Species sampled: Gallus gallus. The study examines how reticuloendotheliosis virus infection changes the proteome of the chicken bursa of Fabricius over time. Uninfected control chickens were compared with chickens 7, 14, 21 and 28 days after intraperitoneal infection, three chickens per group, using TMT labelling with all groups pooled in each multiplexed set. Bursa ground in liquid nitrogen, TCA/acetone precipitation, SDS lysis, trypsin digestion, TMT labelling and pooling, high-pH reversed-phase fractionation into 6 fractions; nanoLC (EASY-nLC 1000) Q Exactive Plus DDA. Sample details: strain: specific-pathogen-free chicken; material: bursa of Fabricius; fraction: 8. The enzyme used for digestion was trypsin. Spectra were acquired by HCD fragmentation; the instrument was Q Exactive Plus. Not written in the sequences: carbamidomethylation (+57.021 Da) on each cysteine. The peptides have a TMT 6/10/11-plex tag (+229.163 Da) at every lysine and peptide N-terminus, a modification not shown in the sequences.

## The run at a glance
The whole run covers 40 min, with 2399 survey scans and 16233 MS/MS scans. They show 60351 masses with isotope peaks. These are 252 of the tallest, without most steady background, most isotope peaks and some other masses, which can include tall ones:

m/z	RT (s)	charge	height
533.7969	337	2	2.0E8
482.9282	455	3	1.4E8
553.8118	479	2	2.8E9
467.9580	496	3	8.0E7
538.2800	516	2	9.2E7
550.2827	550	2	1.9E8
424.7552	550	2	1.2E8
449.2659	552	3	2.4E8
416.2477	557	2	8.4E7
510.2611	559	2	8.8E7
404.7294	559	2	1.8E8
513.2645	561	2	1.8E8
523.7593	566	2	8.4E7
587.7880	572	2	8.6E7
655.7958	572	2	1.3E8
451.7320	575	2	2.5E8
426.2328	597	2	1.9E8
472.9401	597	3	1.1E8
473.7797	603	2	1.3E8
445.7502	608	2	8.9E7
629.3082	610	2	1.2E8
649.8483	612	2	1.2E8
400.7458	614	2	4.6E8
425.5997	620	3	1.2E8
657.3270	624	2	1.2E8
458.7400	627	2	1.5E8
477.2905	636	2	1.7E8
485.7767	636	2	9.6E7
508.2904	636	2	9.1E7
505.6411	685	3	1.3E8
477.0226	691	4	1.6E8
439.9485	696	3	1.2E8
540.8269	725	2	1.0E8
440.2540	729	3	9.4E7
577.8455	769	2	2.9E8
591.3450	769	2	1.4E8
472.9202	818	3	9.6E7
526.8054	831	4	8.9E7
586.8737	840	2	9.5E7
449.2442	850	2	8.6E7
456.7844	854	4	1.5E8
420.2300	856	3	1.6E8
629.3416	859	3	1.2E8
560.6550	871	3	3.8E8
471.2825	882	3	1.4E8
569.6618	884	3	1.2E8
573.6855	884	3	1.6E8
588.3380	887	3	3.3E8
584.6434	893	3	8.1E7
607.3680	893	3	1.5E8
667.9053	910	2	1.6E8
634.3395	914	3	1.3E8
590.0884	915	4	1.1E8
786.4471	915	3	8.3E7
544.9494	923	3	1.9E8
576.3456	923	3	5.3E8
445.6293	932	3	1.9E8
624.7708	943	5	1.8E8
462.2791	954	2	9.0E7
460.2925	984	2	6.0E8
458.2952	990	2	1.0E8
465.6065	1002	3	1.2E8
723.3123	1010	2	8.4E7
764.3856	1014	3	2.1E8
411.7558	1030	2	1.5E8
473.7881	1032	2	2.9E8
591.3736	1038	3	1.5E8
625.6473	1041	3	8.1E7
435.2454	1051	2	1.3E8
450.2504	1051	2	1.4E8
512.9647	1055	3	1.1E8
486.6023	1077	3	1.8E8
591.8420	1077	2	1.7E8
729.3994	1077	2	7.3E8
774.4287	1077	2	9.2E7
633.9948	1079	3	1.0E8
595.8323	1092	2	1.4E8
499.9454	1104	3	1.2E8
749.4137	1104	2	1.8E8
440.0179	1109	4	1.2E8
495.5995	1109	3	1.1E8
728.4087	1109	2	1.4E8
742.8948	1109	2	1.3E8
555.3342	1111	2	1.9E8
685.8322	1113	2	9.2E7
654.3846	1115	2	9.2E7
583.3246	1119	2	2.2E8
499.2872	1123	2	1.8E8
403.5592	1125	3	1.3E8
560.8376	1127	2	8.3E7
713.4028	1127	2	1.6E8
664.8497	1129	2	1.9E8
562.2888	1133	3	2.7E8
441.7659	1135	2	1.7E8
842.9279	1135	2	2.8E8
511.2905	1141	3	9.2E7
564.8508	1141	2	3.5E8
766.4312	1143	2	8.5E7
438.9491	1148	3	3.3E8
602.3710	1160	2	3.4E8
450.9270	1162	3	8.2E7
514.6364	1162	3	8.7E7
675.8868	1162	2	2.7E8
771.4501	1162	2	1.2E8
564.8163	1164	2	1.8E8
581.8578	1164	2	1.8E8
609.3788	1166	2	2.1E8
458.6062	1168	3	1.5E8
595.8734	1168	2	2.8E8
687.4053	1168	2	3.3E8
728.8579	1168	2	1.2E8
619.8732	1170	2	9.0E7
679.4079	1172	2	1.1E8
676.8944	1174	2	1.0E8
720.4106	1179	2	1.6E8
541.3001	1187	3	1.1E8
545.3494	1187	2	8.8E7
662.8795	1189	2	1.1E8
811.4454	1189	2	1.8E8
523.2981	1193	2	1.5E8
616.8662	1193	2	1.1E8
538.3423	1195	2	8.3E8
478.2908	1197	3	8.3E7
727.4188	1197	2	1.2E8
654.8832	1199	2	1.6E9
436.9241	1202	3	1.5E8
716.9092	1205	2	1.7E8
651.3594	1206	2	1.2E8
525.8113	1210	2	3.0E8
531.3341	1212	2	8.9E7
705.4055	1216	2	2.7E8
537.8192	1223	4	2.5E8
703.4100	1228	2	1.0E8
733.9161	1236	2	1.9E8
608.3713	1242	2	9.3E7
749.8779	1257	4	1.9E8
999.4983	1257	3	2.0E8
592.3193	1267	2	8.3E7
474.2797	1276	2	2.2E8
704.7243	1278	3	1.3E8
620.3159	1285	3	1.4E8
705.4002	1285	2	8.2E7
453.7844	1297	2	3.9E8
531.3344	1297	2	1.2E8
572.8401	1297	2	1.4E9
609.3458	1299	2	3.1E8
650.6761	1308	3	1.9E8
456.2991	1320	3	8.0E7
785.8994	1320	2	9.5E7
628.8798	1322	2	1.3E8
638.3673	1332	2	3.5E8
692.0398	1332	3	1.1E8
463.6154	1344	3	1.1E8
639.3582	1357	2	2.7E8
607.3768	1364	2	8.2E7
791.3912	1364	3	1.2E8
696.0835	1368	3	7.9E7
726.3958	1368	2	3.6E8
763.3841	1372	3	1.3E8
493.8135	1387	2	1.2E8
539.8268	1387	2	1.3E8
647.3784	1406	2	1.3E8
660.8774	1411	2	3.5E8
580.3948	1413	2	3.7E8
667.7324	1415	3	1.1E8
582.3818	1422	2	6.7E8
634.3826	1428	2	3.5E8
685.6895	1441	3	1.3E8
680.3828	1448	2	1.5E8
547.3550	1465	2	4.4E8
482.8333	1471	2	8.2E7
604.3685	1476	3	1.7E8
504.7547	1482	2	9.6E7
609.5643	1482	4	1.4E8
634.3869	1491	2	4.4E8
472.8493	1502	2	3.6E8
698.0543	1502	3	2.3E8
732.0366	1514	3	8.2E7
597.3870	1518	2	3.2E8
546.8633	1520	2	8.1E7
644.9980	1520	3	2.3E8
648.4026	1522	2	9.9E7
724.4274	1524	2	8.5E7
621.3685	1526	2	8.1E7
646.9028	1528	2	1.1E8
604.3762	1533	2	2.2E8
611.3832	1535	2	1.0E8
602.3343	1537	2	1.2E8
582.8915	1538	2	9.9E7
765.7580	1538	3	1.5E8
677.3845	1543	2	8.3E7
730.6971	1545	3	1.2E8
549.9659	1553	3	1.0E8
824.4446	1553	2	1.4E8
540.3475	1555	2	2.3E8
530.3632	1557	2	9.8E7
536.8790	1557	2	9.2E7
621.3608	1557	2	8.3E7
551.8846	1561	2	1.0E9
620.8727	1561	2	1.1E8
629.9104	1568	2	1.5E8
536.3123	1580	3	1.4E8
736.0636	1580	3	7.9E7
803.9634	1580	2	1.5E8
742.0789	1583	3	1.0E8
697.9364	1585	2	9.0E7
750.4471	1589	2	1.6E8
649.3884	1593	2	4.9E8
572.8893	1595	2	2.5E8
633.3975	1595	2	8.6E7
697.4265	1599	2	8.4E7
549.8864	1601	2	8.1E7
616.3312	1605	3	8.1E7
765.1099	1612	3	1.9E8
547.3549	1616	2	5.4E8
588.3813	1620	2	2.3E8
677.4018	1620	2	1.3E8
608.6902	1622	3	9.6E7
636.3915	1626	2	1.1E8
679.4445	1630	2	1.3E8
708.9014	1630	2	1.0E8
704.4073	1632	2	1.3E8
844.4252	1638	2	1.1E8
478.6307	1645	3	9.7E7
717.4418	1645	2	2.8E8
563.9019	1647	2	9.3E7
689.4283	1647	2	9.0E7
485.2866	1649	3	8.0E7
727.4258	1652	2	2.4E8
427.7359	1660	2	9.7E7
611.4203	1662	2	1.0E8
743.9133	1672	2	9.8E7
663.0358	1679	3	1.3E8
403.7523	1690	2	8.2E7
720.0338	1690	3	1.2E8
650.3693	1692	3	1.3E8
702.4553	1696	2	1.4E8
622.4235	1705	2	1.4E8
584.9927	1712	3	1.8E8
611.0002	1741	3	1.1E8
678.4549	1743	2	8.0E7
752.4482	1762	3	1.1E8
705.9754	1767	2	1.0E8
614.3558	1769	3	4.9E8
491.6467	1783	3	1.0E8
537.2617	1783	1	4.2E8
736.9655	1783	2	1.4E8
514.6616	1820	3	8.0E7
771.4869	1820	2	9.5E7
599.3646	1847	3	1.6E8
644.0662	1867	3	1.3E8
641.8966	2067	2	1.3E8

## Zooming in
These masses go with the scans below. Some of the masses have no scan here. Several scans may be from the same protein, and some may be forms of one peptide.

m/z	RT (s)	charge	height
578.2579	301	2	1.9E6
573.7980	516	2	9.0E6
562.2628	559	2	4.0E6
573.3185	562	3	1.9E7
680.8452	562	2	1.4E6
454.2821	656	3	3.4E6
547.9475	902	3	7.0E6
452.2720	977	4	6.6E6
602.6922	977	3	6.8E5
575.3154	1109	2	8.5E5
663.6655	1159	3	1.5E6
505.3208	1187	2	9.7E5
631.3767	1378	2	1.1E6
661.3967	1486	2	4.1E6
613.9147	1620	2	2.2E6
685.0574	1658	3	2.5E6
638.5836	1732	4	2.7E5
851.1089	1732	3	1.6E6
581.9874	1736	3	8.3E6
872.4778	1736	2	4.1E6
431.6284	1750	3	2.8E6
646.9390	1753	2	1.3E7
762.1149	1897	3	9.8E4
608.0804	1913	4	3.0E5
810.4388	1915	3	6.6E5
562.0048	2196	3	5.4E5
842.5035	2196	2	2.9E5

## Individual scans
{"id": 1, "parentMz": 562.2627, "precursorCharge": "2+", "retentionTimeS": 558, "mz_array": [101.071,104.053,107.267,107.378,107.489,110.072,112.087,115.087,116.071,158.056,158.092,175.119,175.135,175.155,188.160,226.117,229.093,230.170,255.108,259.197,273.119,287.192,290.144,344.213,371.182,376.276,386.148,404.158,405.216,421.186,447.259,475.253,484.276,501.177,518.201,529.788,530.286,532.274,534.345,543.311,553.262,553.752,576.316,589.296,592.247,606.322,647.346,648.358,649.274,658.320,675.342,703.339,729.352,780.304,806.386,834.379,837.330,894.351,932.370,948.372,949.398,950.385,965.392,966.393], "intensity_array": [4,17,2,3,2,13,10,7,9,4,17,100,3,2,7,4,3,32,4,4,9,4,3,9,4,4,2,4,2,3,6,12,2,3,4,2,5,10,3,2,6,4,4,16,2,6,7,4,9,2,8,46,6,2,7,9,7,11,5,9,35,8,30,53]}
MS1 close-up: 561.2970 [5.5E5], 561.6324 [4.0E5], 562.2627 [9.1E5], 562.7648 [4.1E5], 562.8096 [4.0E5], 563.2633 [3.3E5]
Suggested sequence: GGMGGNMDR
ID confidence: secure, 99%
Protein: Myelin expression factor 2 (MYEF2, A0A8V0Z5S9)
Peak assignments:
175.12 → y1
290.14 → y2
421.19 → y3
592.25 → y5
649.27 → y6
780.30 → y7
837.33 → y8
287.19 → b1
344.21 → b2
475.25 → b3
532.27 → b4
589.30 → b5
703.34 → b6
834.38 → b7
949.40 → b8
158.09 → y1-NH3
273.12 → y2-NH3
404.16 → y3-NH3
518.20 → y4-NH3
259.20 → a1
447.26 → a3
675.34 → a6
806.39 → a7
553.26 → prec-H2O++
553.75 → prec-NH3++
229.09 → int GGN
104.05 → imm. M
112.09 → imm. R-NH3
230.17 → cleaved tag

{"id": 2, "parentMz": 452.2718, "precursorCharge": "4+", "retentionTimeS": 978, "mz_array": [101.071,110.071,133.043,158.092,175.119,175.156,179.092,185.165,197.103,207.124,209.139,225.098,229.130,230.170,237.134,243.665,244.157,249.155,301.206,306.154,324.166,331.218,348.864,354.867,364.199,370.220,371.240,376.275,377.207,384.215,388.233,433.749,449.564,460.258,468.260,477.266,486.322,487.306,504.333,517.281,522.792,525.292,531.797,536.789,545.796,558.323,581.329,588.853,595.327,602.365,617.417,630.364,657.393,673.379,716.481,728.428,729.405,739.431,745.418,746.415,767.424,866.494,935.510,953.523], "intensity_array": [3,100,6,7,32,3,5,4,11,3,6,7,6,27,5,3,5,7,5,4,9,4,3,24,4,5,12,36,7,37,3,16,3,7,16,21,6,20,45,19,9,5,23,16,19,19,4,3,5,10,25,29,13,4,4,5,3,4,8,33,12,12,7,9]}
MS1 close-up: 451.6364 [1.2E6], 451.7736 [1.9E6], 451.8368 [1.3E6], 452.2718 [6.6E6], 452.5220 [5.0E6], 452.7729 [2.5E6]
Suggested sequence: TEGLHVSHVLQK
ID confidence: secure, 99%
Protein: Serpin family E member 2 (SERPINE2, A0A8V1ACC3)
Peak assignments:
376.28 → y1
504.33 → y2
617.42 → y3
716.48 → y4
588.85 → y8++
331.22 → b1
460.26 → b2
517.28 → b3
630.36 → b4
767.42 → b5
384.22 → b5++
866.49 → b6
433.75 → b6++
953.52 → b7
477.27 → b7++
545.80 → b8++
364.20 → b8+++
595.33 → b9++
486.32 → y2-H2O
487.31 → y2-NH3
244.16 → y2-NH3++
935.51 → b7-H2O
468.26 → b7-H2O++
536.79 → b8-H2O++
602.37 → a4
739.43 → a5
197.10 → int SH-CO
209.14 → int HV-CO
225.10 → int SH
237.13 → int HV
306.15 → int HVS-H2O
324.17 → int HVS
101.07 → imm. Q
110.07 → imm. H
230.17 → cleaved tag

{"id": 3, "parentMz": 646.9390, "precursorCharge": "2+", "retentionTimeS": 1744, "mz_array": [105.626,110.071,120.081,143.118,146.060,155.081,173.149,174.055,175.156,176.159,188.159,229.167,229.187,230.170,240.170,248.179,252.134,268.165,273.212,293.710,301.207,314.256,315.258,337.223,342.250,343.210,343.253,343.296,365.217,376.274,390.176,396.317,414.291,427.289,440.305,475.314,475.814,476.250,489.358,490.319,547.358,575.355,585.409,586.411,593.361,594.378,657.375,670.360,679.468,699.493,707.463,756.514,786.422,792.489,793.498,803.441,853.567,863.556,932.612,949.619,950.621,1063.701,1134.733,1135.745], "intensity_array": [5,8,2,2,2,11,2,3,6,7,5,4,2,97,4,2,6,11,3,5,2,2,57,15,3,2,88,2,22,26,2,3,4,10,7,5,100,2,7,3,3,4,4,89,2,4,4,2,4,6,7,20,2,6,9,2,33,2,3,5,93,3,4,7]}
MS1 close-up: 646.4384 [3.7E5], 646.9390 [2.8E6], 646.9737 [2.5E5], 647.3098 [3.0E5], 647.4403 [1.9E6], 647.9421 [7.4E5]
Suggested sequence: LPPGLPLK
ID confidence: probable, 95%
Protein: D-dopachrome decarboxylase (DDT, Q5ZMG0)
Peak assignments:
376.27 → y1
489.36 → y2
586.41 → y3
699.49 → y4
756.51 → y5
853.57 → y6
427.29 → y6++
950.62 → y7
475.81 → y7++
343.25 → b1
440.31 → b2
594.38 → b4
707.46 → b5
315.26 → a1
679.47 → a5
155.08 → int PG
252.13 → int PPG
268.17 → int PGL
365.22 → int PPGL
575.36 → int PPGLPL
230.17 → cleaved tag

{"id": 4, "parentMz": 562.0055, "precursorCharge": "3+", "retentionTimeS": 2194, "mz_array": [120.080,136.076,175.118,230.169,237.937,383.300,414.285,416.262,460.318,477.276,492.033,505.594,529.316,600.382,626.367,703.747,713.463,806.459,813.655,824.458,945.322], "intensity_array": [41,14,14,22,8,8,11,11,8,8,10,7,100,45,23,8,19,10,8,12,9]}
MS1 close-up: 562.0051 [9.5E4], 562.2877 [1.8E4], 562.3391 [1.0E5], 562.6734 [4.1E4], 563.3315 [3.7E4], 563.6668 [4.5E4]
Suggested sequence: ALDPPTFLALLQR
ID confidence: secure, 99%
Protein: Serpin family G member 1 (SERPING1, A0A8V1A5Q4)
Peak assignments:
175.12 → y1
416.26 → y3
600.38 → y5
713.46 → y6
414.29 → b2
529.32 → b3
626.37 → b4
824.46 → b6
806.46 → b6-H2O
120.08 → imm. F
230.17 → cleaved tag

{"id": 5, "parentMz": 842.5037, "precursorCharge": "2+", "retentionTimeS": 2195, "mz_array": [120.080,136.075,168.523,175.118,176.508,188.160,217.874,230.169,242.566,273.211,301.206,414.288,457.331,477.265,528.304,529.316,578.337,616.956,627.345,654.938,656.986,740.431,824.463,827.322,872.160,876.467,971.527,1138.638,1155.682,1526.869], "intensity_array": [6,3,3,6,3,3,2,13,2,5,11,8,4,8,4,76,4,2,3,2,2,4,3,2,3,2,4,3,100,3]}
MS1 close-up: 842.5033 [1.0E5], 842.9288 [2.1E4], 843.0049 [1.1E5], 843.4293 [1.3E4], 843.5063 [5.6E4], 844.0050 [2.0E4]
The same neutral mass as scan 4, in a different charge state and at about the same time. Shared peaks include scan 4's b2, b3, b6 and y1.
Suggested sequence: ALDPPTFLALLQR
ID confidence: secure, 99%
Protein: Serpin family G member 1 (SERPING1, A0A8V1A5Q4)
Peak assignments:
175.12 → y1
1155.68 → y10
578.34 → y10++
301.21 → b1
414.29 → b2
529.32 → b3
824.46 → b6
971.53 → b7
1138.64 → y10-NH3
627.35 → y11-NH3++
273.21 → a1
120.08 → imm. F
230.17 → cleaved tag

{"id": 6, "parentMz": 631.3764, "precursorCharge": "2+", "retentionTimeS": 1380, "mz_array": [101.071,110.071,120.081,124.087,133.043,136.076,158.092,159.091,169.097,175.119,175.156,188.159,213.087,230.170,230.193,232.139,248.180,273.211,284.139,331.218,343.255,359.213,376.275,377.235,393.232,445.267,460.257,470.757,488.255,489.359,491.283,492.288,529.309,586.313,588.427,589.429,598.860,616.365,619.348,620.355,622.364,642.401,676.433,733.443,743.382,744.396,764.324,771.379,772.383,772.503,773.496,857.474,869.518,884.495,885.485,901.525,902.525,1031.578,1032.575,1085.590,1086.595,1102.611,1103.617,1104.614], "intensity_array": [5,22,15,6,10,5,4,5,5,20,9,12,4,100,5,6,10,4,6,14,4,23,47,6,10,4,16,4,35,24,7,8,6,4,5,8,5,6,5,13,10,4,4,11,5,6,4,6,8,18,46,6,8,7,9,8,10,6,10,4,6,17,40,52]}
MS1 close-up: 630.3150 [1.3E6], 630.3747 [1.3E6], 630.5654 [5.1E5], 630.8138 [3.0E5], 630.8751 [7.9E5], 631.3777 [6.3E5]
Suggested sequence: YVQLPAVSR
ID confidence: favoured, 65%
Protein: complement subcomponent C1r (C1R, A0A8V0ZNL2), if the peptide is right
Peak assignments:
175.12 → y1
529.31 → y5
869.52 → y8
393.23 → b1
620.36 → b3
733.44 → b4
901.53 → b6
158.09 → y1-NH3
622.36 → prec-H2O++
101.07 → imm. Q
136.08 → imm. Y
230.17 → cleaved tag

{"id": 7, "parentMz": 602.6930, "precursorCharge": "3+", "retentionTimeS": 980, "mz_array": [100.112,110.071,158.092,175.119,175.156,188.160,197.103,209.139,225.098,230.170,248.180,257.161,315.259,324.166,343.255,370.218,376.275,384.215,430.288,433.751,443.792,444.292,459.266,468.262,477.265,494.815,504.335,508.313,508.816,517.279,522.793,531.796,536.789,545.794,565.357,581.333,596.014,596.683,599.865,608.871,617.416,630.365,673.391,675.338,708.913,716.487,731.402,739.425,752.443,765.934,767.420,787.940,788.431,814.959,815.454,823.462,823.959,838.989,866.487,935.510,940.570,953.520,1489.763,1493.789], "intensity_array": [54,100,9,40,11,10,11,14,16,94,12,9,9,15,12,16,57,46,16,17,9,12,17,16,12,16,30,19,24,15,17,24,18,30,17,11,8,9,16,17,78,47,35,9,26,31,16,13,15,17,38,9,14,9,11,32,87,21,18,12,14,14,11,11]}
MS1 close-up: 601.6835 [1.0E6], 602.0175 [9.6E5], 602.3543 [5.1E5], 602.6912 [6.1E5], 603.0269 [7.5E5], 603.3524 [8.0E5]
Same neutral mass as scan 2, at another charge and at about the same time. The peaks in common include that scan's b6++, b7, b7++, b8++, y1, y2, y3 and y4.
Suggested sequence: TEGLHVSHVLQK
ID confidence: secure, 99%
Protein: Serpin family E member 2 (SERPINE2, A0A8V1ACC3)
Peak assignments:
376.28 → y1
504.34 → y2
617.42 → y3
716.49 → y4
940.57 → y6
517.28 → b3
630.37 → b4
767.42 → b5
384.22 → b5++
866.49 → b6
433.75 → b6++
953.52 → b7
477.27 → b7++
545.79 → b8++
935.51 → b7-H2O
468.26 → b7-H2O++
536.79 → b8-H2O++
739.43 → a5
596.68 → prec-H2O+++
197.10 → int SH-CO
225.10 → int SH
324.17 → int HVS
110.07 → imm. H
230.17 → cleaved tag

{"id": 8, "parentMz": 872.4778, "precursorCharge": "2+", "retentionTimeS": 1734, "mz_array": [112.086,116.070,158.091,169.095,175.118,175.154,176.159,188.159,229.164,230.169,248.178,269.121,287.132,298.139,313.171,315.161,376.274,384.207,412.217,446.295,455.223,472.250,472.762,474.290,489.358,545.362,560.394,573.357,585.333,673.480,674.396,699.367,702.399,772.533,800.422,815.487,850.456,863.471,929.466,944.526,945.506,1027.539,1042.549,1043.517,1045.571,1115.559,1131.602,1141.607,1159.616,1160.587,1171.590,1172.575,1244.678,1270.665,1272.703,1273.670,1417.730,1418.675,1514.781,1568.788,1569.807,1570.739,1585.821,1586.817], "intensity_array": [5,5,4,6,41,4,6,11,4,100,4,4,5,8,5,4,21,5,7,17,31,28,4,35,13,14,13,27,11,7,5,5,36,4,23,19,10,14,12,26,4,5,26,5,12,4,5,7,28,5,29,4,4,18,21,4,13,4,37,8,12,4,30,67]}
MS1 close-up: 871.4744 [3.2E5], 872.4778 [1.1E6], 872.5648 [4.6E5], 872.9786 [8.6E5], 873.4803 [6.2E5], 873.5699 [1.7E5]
Suggested sequence: PFVELETNLPAER
ID confidence: secure, 99%
Protein: D-dopachrome decarboxylase (DDT, Q5ZMG0)
Peak assignments:
175.12 → y1
472.25 → y4
585.33 → y5
800.42 → y7
929.47 → y8
1042.55 → y9
1171.59 → y10
1270.67 → y11
1417.73 → y12
474.29 → b2
573.36 → b3
702.40 → b4
815.49 → b5
944.53 → b6
1045.57 → b7
1159.62 → b8
1272.70 → b9
158.09 → y1-NH3
287.13 → y2-NH3
455.22 → y4-NH3
1141.61 → b8-H2O
446.30 → a2
545.36 → a3
863.47 → prec-H2O++
169.10 → int PA
298.14 → int PAE
112.09 → imm. R-NH3
230.17 → cleaved tag

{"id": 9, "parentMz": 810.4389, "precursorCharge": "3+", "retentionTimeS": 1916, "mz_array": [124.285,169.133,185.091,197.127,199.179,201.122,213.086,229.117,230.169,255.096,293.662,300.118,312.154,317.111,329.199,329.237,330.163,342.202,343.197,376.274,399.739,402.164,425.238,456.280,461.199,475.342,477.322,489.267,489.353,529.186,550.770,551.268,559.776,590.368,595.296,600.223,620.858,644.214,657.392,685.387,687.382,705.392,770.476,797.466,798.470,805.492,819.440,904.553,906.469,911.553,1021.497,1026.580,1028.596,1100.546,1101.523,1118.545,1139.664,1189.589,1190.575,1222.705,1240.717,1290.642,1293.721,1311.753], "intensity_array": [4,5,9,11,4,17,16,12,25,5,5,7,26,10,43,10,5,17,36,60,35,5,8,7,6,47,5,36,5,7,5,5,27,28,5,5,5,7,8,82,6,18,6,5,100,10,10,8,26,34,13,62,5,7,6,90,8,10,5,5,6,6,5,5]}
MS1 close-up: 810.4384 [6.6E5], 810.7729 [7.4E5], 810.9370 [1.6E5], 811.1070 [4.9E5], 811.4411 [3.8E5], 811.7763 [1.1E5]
Suggested sequence: VCPVLIDLTAPDSNDDVK
ID confidence: secure, 99%
Protein: Serine/threonine-protein phosphatase 4 regulatory subunit 1 (PPP4R1, A0A8V0XCW9)
Peak assignments:
376.27 → y1
475.34 → y2
590.37 → y3
705.39 → y4
819.44 → y5
906.47 → y6
1021.50 → y7
1118.55 → y8
559.78 → y8++
1189.59 → y9
595.30 → y9++
1290.64 → y10
329.24 → b1
489.27 → b2
685.39 → b4
798.47 → b5
911.55 → b6
1026.58 → b7
1139.66 → b8
1240.72 → b9
1311.75 → b10
687.38 → y4-H2O
1100.55 → y8-H2O
1101.52 → y8-NH3
550.77 → y8-H2O++
551.27 → y8-NH3++
1222.71 → b9-H2O
657.39 → a4
770.48 → a5
169.13 → int PV-CO
185.09 → int PD-CO
197.13 → int PV
201.12 → int ID-CO
213.09 → int PD
229.12 → int ID
300.12 → int PDS
312.15 → int DLT-H2O
330.16 → int DLT
342.20 → int LID
529.19 → int PDSND
644.21 → int PDSNDD
230.17 → cleaved tag

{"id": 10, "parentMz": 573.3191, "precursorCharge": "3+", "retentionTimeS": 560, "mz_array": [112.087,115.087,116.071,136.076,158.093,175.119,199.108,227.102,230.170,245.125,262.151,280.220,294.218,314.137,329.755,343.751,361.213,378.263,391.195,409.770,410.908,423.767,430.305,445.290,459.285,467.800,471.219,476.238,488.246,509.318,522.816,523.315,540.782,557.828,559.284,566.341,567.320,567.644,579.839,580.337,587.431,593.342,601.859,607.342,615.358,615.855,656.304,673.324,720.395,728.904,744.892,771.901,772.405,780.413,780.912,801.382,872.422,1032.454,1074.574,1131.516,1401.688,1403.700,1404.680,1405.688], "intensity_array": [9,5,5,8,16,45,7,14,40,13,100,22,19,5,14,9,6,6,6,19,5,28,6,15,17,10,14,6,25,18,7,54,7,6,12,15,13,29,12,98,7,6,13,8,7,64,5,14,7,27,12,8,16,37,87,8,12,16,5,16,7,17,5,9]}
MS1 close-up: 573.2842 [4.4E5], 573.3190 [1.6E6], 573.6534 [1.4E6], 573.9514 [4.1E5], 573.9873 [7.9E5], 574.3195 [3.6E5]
Suggested sequence: KVCAQNAPESR
ID confidence: secure, 99%
Protein: Surfeit 6 (SURF6, A0A8V1AHT4)
Peak assignments:
175.12 → y1
262.15 → y2
391.20 → y3
488.25 → y4
559.28 → y5
673.32 → y6
801.38 → y7
872.42 → y8
1032.45 → y9
1131.52 → y10
587.43 → b1
294.22 → b1++
343.75 → b2++
423.77 → b3++
459.29 → b4++
523.32 → b5++
580.34 → b6++
615.86 → b7++
728.90 → b9++
158.09 → y1-NH3
245.13 → y2-NH3
471.22 → y4-NH3
656.30 → y6-NH3
607.34 → b7-NH3++
720.40 → b9-NH3++
567.32 → prec-H2O+++
567.64 → prec-NH3+++
199.11 → int PE-CO
227.10 → int PE
314.14 → int PES
112.09 → imm. R-NH3
230.17 → cleaved tag

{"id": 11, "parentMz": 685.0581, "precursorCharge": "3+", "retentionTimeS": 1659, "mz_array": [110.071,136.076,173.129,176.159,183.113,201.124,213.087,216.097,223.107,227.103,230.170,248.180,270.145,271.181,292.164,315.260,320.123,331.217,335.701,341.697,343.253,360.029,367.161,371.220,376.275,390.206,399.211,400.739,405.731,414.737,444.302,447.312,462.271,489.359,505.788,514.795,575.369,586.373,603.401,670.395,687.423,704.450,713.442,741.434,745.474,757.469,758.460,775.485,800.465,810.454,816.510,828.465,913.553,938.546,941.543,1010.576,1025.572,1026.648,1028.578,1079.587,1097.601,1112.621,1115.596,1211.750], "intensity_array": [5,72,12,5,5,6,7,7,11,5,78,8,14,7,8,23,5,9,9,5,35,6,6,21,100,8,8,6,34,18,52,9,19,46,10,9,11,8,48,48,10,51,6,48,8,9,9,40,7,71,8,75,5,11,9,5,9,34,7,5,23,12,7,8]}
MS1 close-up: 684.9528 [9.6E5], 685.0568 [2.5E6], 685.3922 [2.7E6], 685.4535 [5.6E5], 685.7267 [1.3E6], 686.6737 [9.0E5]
Suggested sequence: TLPEASISSYATNLK
ID confidence: secure, 99%
Protein: Hyccin (HYCC1, Q5ZM13)
Peak assignments:
376.28 → y1
489.36 → y2
603.40 → y3
704.45 → y4
775.49 → y5
938.55 → y6
1025.57 → y7
1112.62 → y8
331.22 → b1
444.30 → b2
670.40 → b4
741.43 → b5
828.47 → b6
941.54 → b7
1028.58 → b8
586.37 → y3-NH3
687.42 → y4-NH3
757.47 → y5-H2O
758.46 → y5-NH3
810.45 → b6-H2O
1010.58 → b8-H2O
1097.60 → b9-H2O
713.44 → a5
800.47 → a6
913.55 → a7
173.13 → int SI-CO
183.11 → int SI-H2O
201.12 → int SI
216.10 → int TN
227.10 → int PE
136.08 → imm. Y
230.17 → cleaved tag

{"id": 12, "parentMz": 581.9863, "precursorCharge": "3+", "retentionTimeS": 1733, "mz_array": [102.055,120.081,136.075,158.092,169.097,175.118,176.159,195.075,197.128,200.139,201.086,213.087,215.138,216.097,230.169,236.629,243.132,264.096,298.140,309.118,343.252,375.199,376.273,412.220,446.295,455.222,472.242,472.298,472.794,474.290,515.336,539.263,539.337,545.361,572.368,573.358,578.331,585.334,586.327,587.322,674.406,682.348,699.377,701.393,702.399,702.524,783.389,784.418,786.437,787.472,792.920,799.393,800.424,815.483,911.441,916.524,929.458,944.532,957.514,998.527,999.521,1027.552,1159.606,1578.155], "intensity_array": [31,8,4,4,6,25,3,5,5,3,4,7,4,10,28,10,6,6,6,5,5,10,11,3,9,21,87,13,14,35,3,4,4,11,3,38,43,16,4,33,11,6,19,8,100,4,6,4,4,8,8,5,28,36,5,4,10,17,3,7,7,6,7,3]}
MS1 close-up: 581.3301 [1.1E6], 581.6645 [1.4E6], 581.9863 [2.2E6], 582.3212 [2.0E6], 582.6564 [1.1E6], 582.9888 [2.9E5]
The same neutral mass as scan 8, at another charge and at about the same time. The peaks in common include scan 8's b4, b5, b6, b8, y1, y5, y7 and y8.
Suggested sequence: PFVELETNLPAER
ID confidence: secure, 99%
Protein: D-dopachrome decarboxylase (DDT, Q5ZMG0)
Peak assignments:
175.12 → y1
375.20 → y3
236.63 → y4++
585.33 → y5
699.38 → y6
800.42 → y7
929.46 → y8
474.29 → b2
573.36 → b3
702.40 → b4
815.48 → b5
944.53 → b6
1159.61 → b8
158.09 → y1-NH3
455.22 → y4-NH3
682.35 → y6-NH3
446.30 → a2
545.36 → a3
674.41 → a4
169.10 → int PA
201.09 → int AE
215.14 → int EL-CO
216.10 → int TN
243.13 → int EL
298.14 → int PAE
102.06 → imm. E
120.08 → imm. F
230.17 → cleaved tag

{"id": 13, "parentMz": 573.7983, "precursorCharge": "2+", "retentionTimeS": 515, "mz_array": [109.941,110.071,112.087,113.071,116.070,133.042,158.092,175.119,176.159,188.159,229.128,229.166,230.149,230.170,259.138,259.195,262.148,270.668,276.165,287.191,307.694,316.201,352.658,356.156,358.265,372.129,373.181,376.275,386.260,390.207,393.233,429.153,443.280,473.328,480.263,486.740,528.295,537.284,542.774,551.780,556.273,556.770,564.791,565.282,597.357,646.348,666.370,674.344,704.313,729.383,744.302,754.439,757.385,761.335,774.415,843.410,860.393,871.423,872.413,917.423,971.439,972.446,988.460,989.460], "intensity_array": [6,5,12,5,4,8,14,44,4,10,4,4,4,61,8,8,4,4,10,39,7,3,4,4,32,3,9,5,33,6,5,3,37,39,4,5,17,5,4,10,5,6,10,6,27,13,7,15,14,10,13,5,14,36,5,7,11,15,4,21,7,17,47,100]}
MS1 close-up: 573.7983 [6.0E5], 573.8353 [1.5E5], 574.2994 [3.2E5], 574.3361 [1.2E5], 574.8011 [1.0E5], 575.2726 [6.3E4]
Suggested sequence: GVGPGCNTR
ID confidence: secure, 99%
Protein: E2F transcription factor 4 (E2F4, Q5ZJU1)
Peak assignments:
175.12 → y1
276.17 → y2
390.21 → y3
704.31 → y6
352.66 → y6++
761.34 → y7
860.39 → y8
287.19 → b1
386.26 → b2
443.28 → b3
597.36 → b5
757.39 → b6
871.42 → b7
158.09 → y1-NH3
259.14 → y2-NH3
373.18 → y3-NH3
744.30 → y7-NH3
259.20 → a1
358.27 → a2
564.79 → prec-H2O++
565.28 → prec-NH3++
429.15 → int PGCN
112.09 → imm. R-NH3
133.04 → imm. C(cam)
230.17 → cleaved tag

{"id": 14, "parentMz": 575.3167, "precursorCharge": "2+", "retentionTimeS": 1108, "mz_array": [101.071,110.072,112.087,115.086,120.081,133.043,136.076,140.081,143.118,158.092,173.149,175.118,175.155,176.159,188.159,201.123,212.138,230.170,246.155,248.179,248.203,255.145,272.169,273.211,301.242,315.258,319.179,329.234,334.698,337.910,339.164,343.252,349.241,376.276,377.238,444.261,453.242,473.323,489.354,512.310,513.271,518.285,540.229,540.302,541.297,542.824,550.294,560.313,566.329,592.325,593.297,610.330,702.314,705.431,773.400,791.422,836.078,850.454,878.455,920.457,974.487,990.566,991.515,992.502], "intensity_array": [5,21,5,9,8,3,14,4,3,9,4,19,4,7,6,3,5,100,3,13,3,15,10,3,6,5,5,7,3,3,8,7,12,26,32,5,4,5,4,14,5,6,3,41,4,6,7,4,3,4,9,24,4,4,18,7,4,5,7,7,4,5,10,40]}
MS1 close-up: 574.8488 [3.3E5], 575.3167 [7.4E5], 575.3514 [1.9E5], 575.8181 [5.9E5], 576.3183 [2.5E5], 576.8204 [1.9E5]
Suggested sequence: FYPPGSPR
ID confidence: secure, 99%
Protein: Ankyrin 3 (ANK3, A0A8V0XYM2)
Peak assignments:
175.12 → y1
272.17 → y2
513.27 → y5
610.33 → y6
773.40 → y7
377.24 → b1
540.30 → b2
791.42 → b5
878.46 → b6
158.09 → y1-NH3
255.15 → y2-NH3
592.33 → y6-H2O
593.30 → y6-NH3
349.24 → a1
512.31 → a2
339.16 → int PPGS
112.09 → imm. R-NH3
120.08 → imm. F
136.08 → imm. Y
230.17 → cleaved tag

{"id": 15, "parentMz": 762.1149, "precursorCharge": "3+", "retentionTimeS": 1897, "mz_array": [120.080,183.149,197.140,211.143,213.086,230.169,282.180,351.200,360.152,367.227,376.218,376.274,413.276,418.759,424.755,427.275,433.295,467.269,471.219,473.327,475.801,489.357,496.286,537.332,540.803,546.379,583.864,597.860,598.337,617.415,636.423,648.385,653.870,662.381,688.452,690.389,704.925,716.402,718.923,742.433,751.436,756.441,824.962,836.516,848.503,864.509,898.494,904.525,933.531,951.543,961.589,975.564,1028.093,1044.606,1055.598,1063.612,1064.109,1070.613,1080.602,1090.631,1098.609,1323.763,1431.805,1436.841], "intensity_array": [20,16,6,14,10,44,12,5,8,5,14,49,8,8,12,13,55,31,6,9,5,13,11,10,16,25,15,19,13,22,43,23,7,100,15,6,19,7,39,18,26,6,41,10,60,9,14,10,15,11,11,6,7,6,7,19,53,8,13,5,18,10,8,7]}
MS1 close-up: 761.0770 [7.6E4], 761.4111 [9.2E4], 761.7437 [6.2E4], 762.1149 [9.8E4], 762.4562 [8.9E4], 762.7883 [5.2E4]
Suggested sequence: HGIVDLSFPLASEAALGK via the M+1 peak
ID confidence: probable, 90%
Protein: Alpha-2-macroglobulin-like protein 1 (A2ML2, A0A8V0ZS34)
Peak assignments:
376.27 → y1
433.30 → y2
546.38 → y3
617.42 → y4
688.45 → y5
904.53 → y7
975.56 → y8
367.23 → b1
537.33 → b3
376.22 → b5++
864.51 → b6
951.54 → b7
1098.61 → b8
598.34 → b9++
690.39 → b11++
933.53 → b7-H2O
467.27 → b7-H2O++
1080.60 → b8-H2O
540.80 → b8-H2O++
836.52 → a6
1070.61 → a8
282.18 → int PLA
120.08 → imm. F
230.17 → cleaved tag

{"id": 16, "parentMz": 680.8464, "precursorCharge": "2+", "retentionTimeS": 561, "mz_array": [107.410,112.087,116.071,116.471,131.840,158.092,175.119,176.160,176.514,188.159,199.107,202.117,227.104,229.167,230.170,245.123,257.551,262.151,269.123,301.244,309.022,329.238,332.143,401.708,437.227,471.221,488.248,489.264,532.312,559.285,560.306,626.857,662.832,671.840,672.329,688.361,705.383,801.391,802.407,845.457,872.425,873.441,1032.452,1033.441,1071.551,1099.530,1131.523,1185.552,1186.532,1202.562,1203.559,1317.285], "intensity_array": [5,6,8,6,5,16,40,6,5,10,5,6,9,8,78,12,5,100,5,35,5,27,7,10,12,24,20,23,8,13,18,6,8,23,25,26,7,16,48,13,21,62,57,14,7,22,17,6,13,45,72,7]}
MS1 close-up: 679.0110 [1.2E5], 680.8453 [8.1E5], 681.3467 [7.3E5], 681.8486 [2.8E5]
Relative to scan 10, this peptide measures about 357.26 Da lighter. Shared peaks include that scan's y1, y2, y4, y5, y7, y8 and y9.
Suggested sequence: VCAQNAPESR
ID confidence: secure, 99%
Protein: Surfeit 6 (SURF6, A0A8V1AHT4)
Peak assignments:
175.12 → y1
262.15 → y2
488.25 → y4
559.29 → y5
801.39 → y7
872.43 → y8
1032.45 → y9
329.24 → b1
489.26 → b2
560.31 → b3
688.36 → b4
802.41 → b5
873.44 → b6
1099.53 → b8
158.09 → y1-NH3
245.12 → y2-NH3
471.22 → y4-NH3
301.24 → a1
532.31 → a3
1071.55 → a8
671.84 → prec-H2O++
672.33 → prec-NH3++
199.11 → int PE-CO
227.10 → int PE
112.09 → imm. R-NH3
230.17 → cleaved tag

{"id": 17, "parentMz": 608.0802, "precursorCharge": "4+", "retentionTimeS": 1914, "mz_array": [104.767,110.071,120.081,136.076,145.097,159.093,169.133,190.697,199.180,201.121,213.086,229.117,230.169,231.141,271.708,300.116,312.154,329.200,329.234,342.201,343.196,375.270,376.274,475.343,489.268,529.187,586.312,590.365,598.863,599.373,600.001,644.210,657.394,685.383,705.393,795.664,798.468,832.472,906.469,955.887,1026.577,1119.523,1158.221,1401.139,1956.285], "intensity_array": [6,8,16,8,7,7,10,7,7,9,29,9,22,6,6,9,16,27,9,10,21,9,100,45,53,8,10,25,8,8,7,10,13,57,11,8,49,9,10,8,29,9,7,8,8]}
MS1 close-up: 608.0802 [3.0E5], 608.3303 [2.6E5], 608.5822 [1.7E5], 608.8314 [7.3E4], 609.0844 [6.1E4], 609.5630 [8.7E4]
Same neutral mass as scan 9, in a different charge state and at about the same time. Recurring here: that scan's b4, b5, b7, y1, y2, y3, y4 and y6.
Suggested sequence: VCPVLIDLTAPDSNDDVK
ID confidence: secure, 99%
Protein: Serine/threonine-protein phosphatase 4 regulatory subunit 1 (PPP4R1, A0A8V0XCW9)
Peak assignments:
376.27 → y1
475.34 → y2
590.37 → y3
705.39 → y4
906.47 → y6
329.23 → b1
489.27 → b2
586.31 → b3
685.38 → b4
798.47 → b5
1026.58 → b7
657.39 → a4
201.12 → int ID-CO
213.09 → int PD
229.12 → int ID
300.12 → int PDS
342.20 → int LID
529.19 → int PDSND
644.21 → int PDSNDD
230.17 → cleaved tag

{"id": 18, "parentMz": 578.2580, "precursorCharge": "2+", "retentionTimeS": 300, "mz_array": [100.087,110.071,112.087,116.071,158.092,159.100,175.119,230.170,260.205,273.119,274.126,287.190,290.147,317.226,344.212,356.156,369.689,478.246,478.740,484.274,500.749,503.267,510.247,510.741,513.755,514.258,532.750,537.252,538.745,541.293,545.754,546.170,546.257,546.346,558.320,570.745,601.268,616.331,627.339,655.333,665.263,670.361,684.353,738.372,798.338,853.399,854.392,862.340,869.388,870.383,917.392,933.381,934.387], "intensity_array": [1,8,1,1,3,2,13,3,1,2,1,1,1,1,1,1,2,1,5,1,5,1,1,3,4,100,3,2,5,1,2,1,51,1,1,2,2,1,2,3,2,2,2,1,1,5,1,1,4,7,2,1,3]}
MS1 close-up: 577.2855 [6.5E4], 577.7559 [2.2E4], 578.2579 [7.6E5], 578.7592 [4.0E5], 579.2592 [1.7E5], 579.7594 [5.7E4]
Compared with scan 1, the neutral mass is about 31.99 Da heavier. Recurring here: that scan's b1, b2, y1 and y2.
Suggested sequence: GGM(ox)GGNM(ox)DR
ID confidence: probable, 90%
Protein: Myelin expression factor 2 (MYEF2, A0A8V0Z5S9)
Peak assignments:
175.12 → y1
290.15 → y2
665.26 → y6
287.19 → b1
344.21 → b2
158.09 → y1-NH3
273.12 → y2-NH3
601.27 → y6-CH4SO
541.29 → b5-CH4SO
655.33 → b6-CH4SO
917.39 → b8-CH4SO
546.26 → prec-CH4SO++
112.09 → imm. R-NH3
230.17 → cleaved tag

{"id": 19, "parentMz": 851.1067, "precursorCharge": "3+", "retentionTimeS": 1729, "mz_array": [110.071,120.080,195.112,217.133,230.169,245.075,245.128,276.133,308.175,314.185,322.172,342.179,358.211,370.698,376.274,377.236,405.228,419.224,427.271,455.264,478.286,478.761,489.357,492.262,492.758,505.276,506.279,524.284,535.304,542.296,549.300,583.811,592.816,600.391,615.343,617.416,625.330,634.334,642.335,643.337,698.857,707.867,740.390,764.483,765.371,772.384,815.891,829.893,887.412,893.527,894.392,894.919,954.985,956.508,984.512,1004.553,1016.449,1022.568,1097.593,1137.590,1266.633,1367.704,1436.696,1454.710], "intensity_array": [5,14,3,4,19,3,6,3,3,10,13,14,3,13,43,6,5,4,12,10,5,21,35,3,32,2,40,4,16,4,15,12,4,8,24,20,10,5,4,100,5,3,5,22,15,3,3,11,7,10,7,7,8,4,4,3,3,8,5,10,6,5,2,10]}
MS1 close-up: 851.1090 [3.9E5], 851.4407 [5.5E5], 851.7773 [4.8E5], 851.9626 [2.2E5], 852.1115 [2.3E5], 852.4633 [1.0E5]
Suggested sequence: FEHPPFISTEDEEFQLK
ID confidence: secure, 99%
Protein: Alpha-2-macroglobulin-like protein 1 (A2ML2, A0A8V0ZS34)
Peak assignments:
376.27 → y1
489.36 → y2
617.42 → y3
764.48 → y4
893.53 → y5
1022.57 → y6
1137.59 → y7
1266.63 → y8
1454.71 → y10
954.99 → y14++
377.24 → b1
506.28 → b2
643.34 → b3
322.17 → b3++
740.39 → b4
370.70 → b4++
419.22 → b5++
984.51 → b6
492.76 → b6++
1097.59 → b7
549.30 → b7++
592.82 → b8++
707.87 → b10++
765.37 → b11++
829.89 → b12++
600.39 → y3-NH3
1004.55 → y6-H2O
1436.70 → y10-H2O
625.33 → b3-H2O
583.81 → b8-H2O++
634.33 → b9-H2O++
698.86 → b10-H2O++
478.29 → a2
615.34 → a3
195.11 → int PP
217.13 → int PF-CO
245.08 → int ED
245.13 → int PF
276.13 → int FQ
342.18 → int PPF
358.21 → int PFI
455.26 → int PPFI
542.30 → int PPFIS
110.07 → imm. H
120.08 → imm. F
230.17 → cleaved tag

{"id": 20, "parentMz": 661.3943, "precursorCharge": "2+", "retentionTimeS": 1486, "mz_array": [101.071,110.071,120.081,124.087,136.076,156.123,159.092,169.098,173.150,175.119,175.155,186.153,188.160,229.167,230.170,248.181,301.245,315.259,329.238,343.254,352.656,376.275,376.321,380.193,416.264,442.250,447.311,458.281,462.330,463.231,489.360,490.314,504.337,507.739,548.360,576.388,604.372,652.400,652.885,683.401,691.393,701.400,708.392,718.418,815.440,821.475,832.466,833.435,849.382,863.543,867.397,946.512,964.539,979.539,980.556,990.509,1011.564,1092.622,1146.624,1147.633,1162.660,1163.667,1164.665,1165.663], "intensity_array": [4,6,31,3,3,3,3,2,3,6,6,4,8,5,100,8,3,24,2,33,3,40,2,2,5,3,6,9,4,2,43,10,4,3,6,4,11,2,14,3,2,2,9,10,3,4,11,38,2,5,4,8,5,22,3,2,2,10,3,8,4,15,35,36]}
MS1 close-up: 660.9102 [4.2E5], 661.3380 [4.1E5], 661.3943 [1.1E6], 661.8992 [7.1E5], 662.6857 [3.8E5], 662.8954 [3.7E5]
Suggested sequence: LFNNDLK
ID confidence: favoured, 70%
Protein: Alpha-2-macroglobulin-like protein 1 (A2ML2, A0A8V0ZS34), if the peptide is right
Peak assignments:
376.28 → y1
489.36 → y2
832.47 → y5
979.54 → y6
343.25 → b1
490.31 → b2
604.37 → b3
718.42 → b4
833.44 → b5
946.51 → b6
701.40 → y4-NH3
815.44 → b5-H2O
315.26 → a1
462.33 → a2
652.40 → prec-H2O++
652.89 → prec-NH3++
120.08 → imm. F
230.17 → cleaved tag

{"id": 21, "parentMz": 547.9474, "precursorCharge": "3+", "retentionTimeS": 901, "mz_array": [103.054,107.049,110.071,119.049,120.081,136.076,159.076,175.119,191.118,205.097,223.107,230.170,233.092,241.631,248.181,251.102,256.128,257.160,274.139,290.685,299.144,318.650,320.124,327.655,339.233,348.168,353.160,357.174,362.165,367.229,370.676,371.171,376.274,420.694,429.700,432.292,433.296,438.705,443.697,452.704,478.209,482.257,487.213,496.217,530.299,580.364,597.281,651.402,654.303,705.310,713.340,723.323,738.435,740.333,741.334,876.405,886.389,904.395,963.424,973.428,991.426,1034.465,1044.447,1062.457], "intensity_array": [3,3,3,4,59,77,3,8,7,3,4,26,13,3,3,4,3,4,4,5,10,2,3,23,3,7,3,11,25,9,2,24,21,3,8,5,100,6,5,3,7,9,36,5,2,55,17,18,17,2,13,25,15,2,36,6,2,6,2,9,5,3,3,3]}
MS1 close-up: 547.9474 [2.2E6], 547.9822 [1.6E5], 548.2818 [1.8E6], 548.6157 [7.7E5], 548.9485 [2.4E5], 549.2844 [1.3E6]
Suggested sequence: HDDGSYSAFGK
ID confidence: secure, 99%
Protein: Alpha-2-macroglobulin-like protein 1 (A2ML2, A0A8V0ZS34)
Peak assignments:
376.27 → y1
433.30 → y2
580.36 → y3
290.69 → y3++
651.40 → y4
738.44 → y5
367.23 → b1
482.26 → b2
241.63 → b2++
597.28 → b3
299.14 → b3++
654.30 → b4
327.66 → b4++
741.33 → b5
371.17 → b5++
904.40 → b6
452.70 → b6++
991.43 → b7
496.22 → b7++
1062.46 → b8
318.65 → b4-H2O++
723.32 → b5-H2O
362.17 → b5-H2O++
886.39 → b6-H2O
443.70 → b6-H2O++
487.21 → b7-H2O++
1044.45 → b8-H2O
339.23 → a1
713.34 → a5
876.41 → a6
1034.47 → a8
159.08 → int SA
205.10 → int FG
223.11 → int SY-CO
233.09 → int SY-H2O
251.10 → int SY
110.07 → imm. H
120.08 → imm. F
136.08 → imm. Y
230.17 → cleaved tag

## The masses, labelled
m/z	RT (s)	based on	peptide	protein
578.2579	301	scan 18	GGM(ox)GGNM(ox)DR	MYEF2
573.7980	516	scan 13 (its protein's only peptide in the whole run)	GVGPGCNTR	E2F4 (rests on one peptide)
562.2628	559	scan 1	GGMGGNMDR	MYEF2
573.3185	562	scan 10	KVCAQNAPESR	SURF6
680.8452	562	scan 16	VCAQNAPESR	SURF6
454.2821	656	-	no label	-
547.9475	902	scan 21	HDDGSYSAFGK	A2ML2
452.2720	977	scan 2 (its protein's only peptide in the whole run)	TEGLHVSHVLQK	SERPINE2 (rests on one peptide)
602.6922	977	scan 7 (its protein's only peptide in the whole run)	TEGLHVSHVLQK	SERPINE2 (rests on one peptide)
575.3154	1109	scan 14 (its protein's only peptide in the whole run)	FYPPGSPR	ANK3 (rests on one peptide)
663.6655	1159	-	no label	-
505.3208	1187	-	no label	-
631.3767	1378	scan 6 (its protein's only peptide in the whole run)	YVQLPAVSR (uncertain)	C1R, if the peptide is right (rests on one peptide)
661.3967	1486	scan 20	LFNNDLK (uncertain)	A2ML2, if the peptide is right
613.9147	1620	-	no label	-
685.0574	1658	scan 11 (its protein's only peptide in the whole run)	TLPEASISSYATNLK	HYCC1 (rests on one peptide)
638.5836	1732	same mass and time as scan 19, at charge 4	FEHPPFISTEDEEFQLK	A2ML2
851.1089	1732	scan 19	FEHPPFISTEDEEFQLK	A2ML2
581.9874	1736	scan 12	PFVELETNLPAER	DDT
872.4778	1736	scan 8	PFVELETNLPAER	DDT
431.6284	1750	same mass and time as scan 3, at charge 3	LPPGLPLK	DDT
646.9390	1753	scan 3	LPPGLPLK	DDT
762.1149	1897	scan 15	HGIVDLSFPLASEAALGK via the M+1 peak	A2ML2
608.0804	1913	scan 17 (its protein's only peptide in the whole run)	VCPVLIDLTAPDSNDDVK	PPP4R1 (rests on one peptide)
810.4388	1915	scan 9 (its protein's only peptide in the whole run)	VCPVLIDLTAPDSNDDVK	PPP4R1 (rests on one peptide)
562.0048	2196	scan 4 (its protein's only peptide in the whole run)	ALDPPTFLALLQR	SERPING1 (rests on one peptide)
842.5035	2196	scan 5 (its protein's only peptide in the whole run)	ALDPPTFLALLQR	SERPING1 (rests on one peptide)

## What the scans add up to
- Scans 3, 8 and 12: 2 peptides of D-dopachrome decarboxylase (DDT, Q5ZMG0). These scans cover residues 2-22 of its 118 residues.
- Scans 10 and 16: 2 peptides of Surfeit 6 (SURF6, A0A8V1AHT4). These scans cover residues 62-72 of its 401 residues.
- Scans 15, 19 and 21: 3 peptides of Alpha-2-macroglobulin-like protein 1 (A2ML2, A0A8V0ZS34). These scans cover residues 189-206, 233-249 and 1018-1028 of its 1441 residues. Scan 20 may belong here too.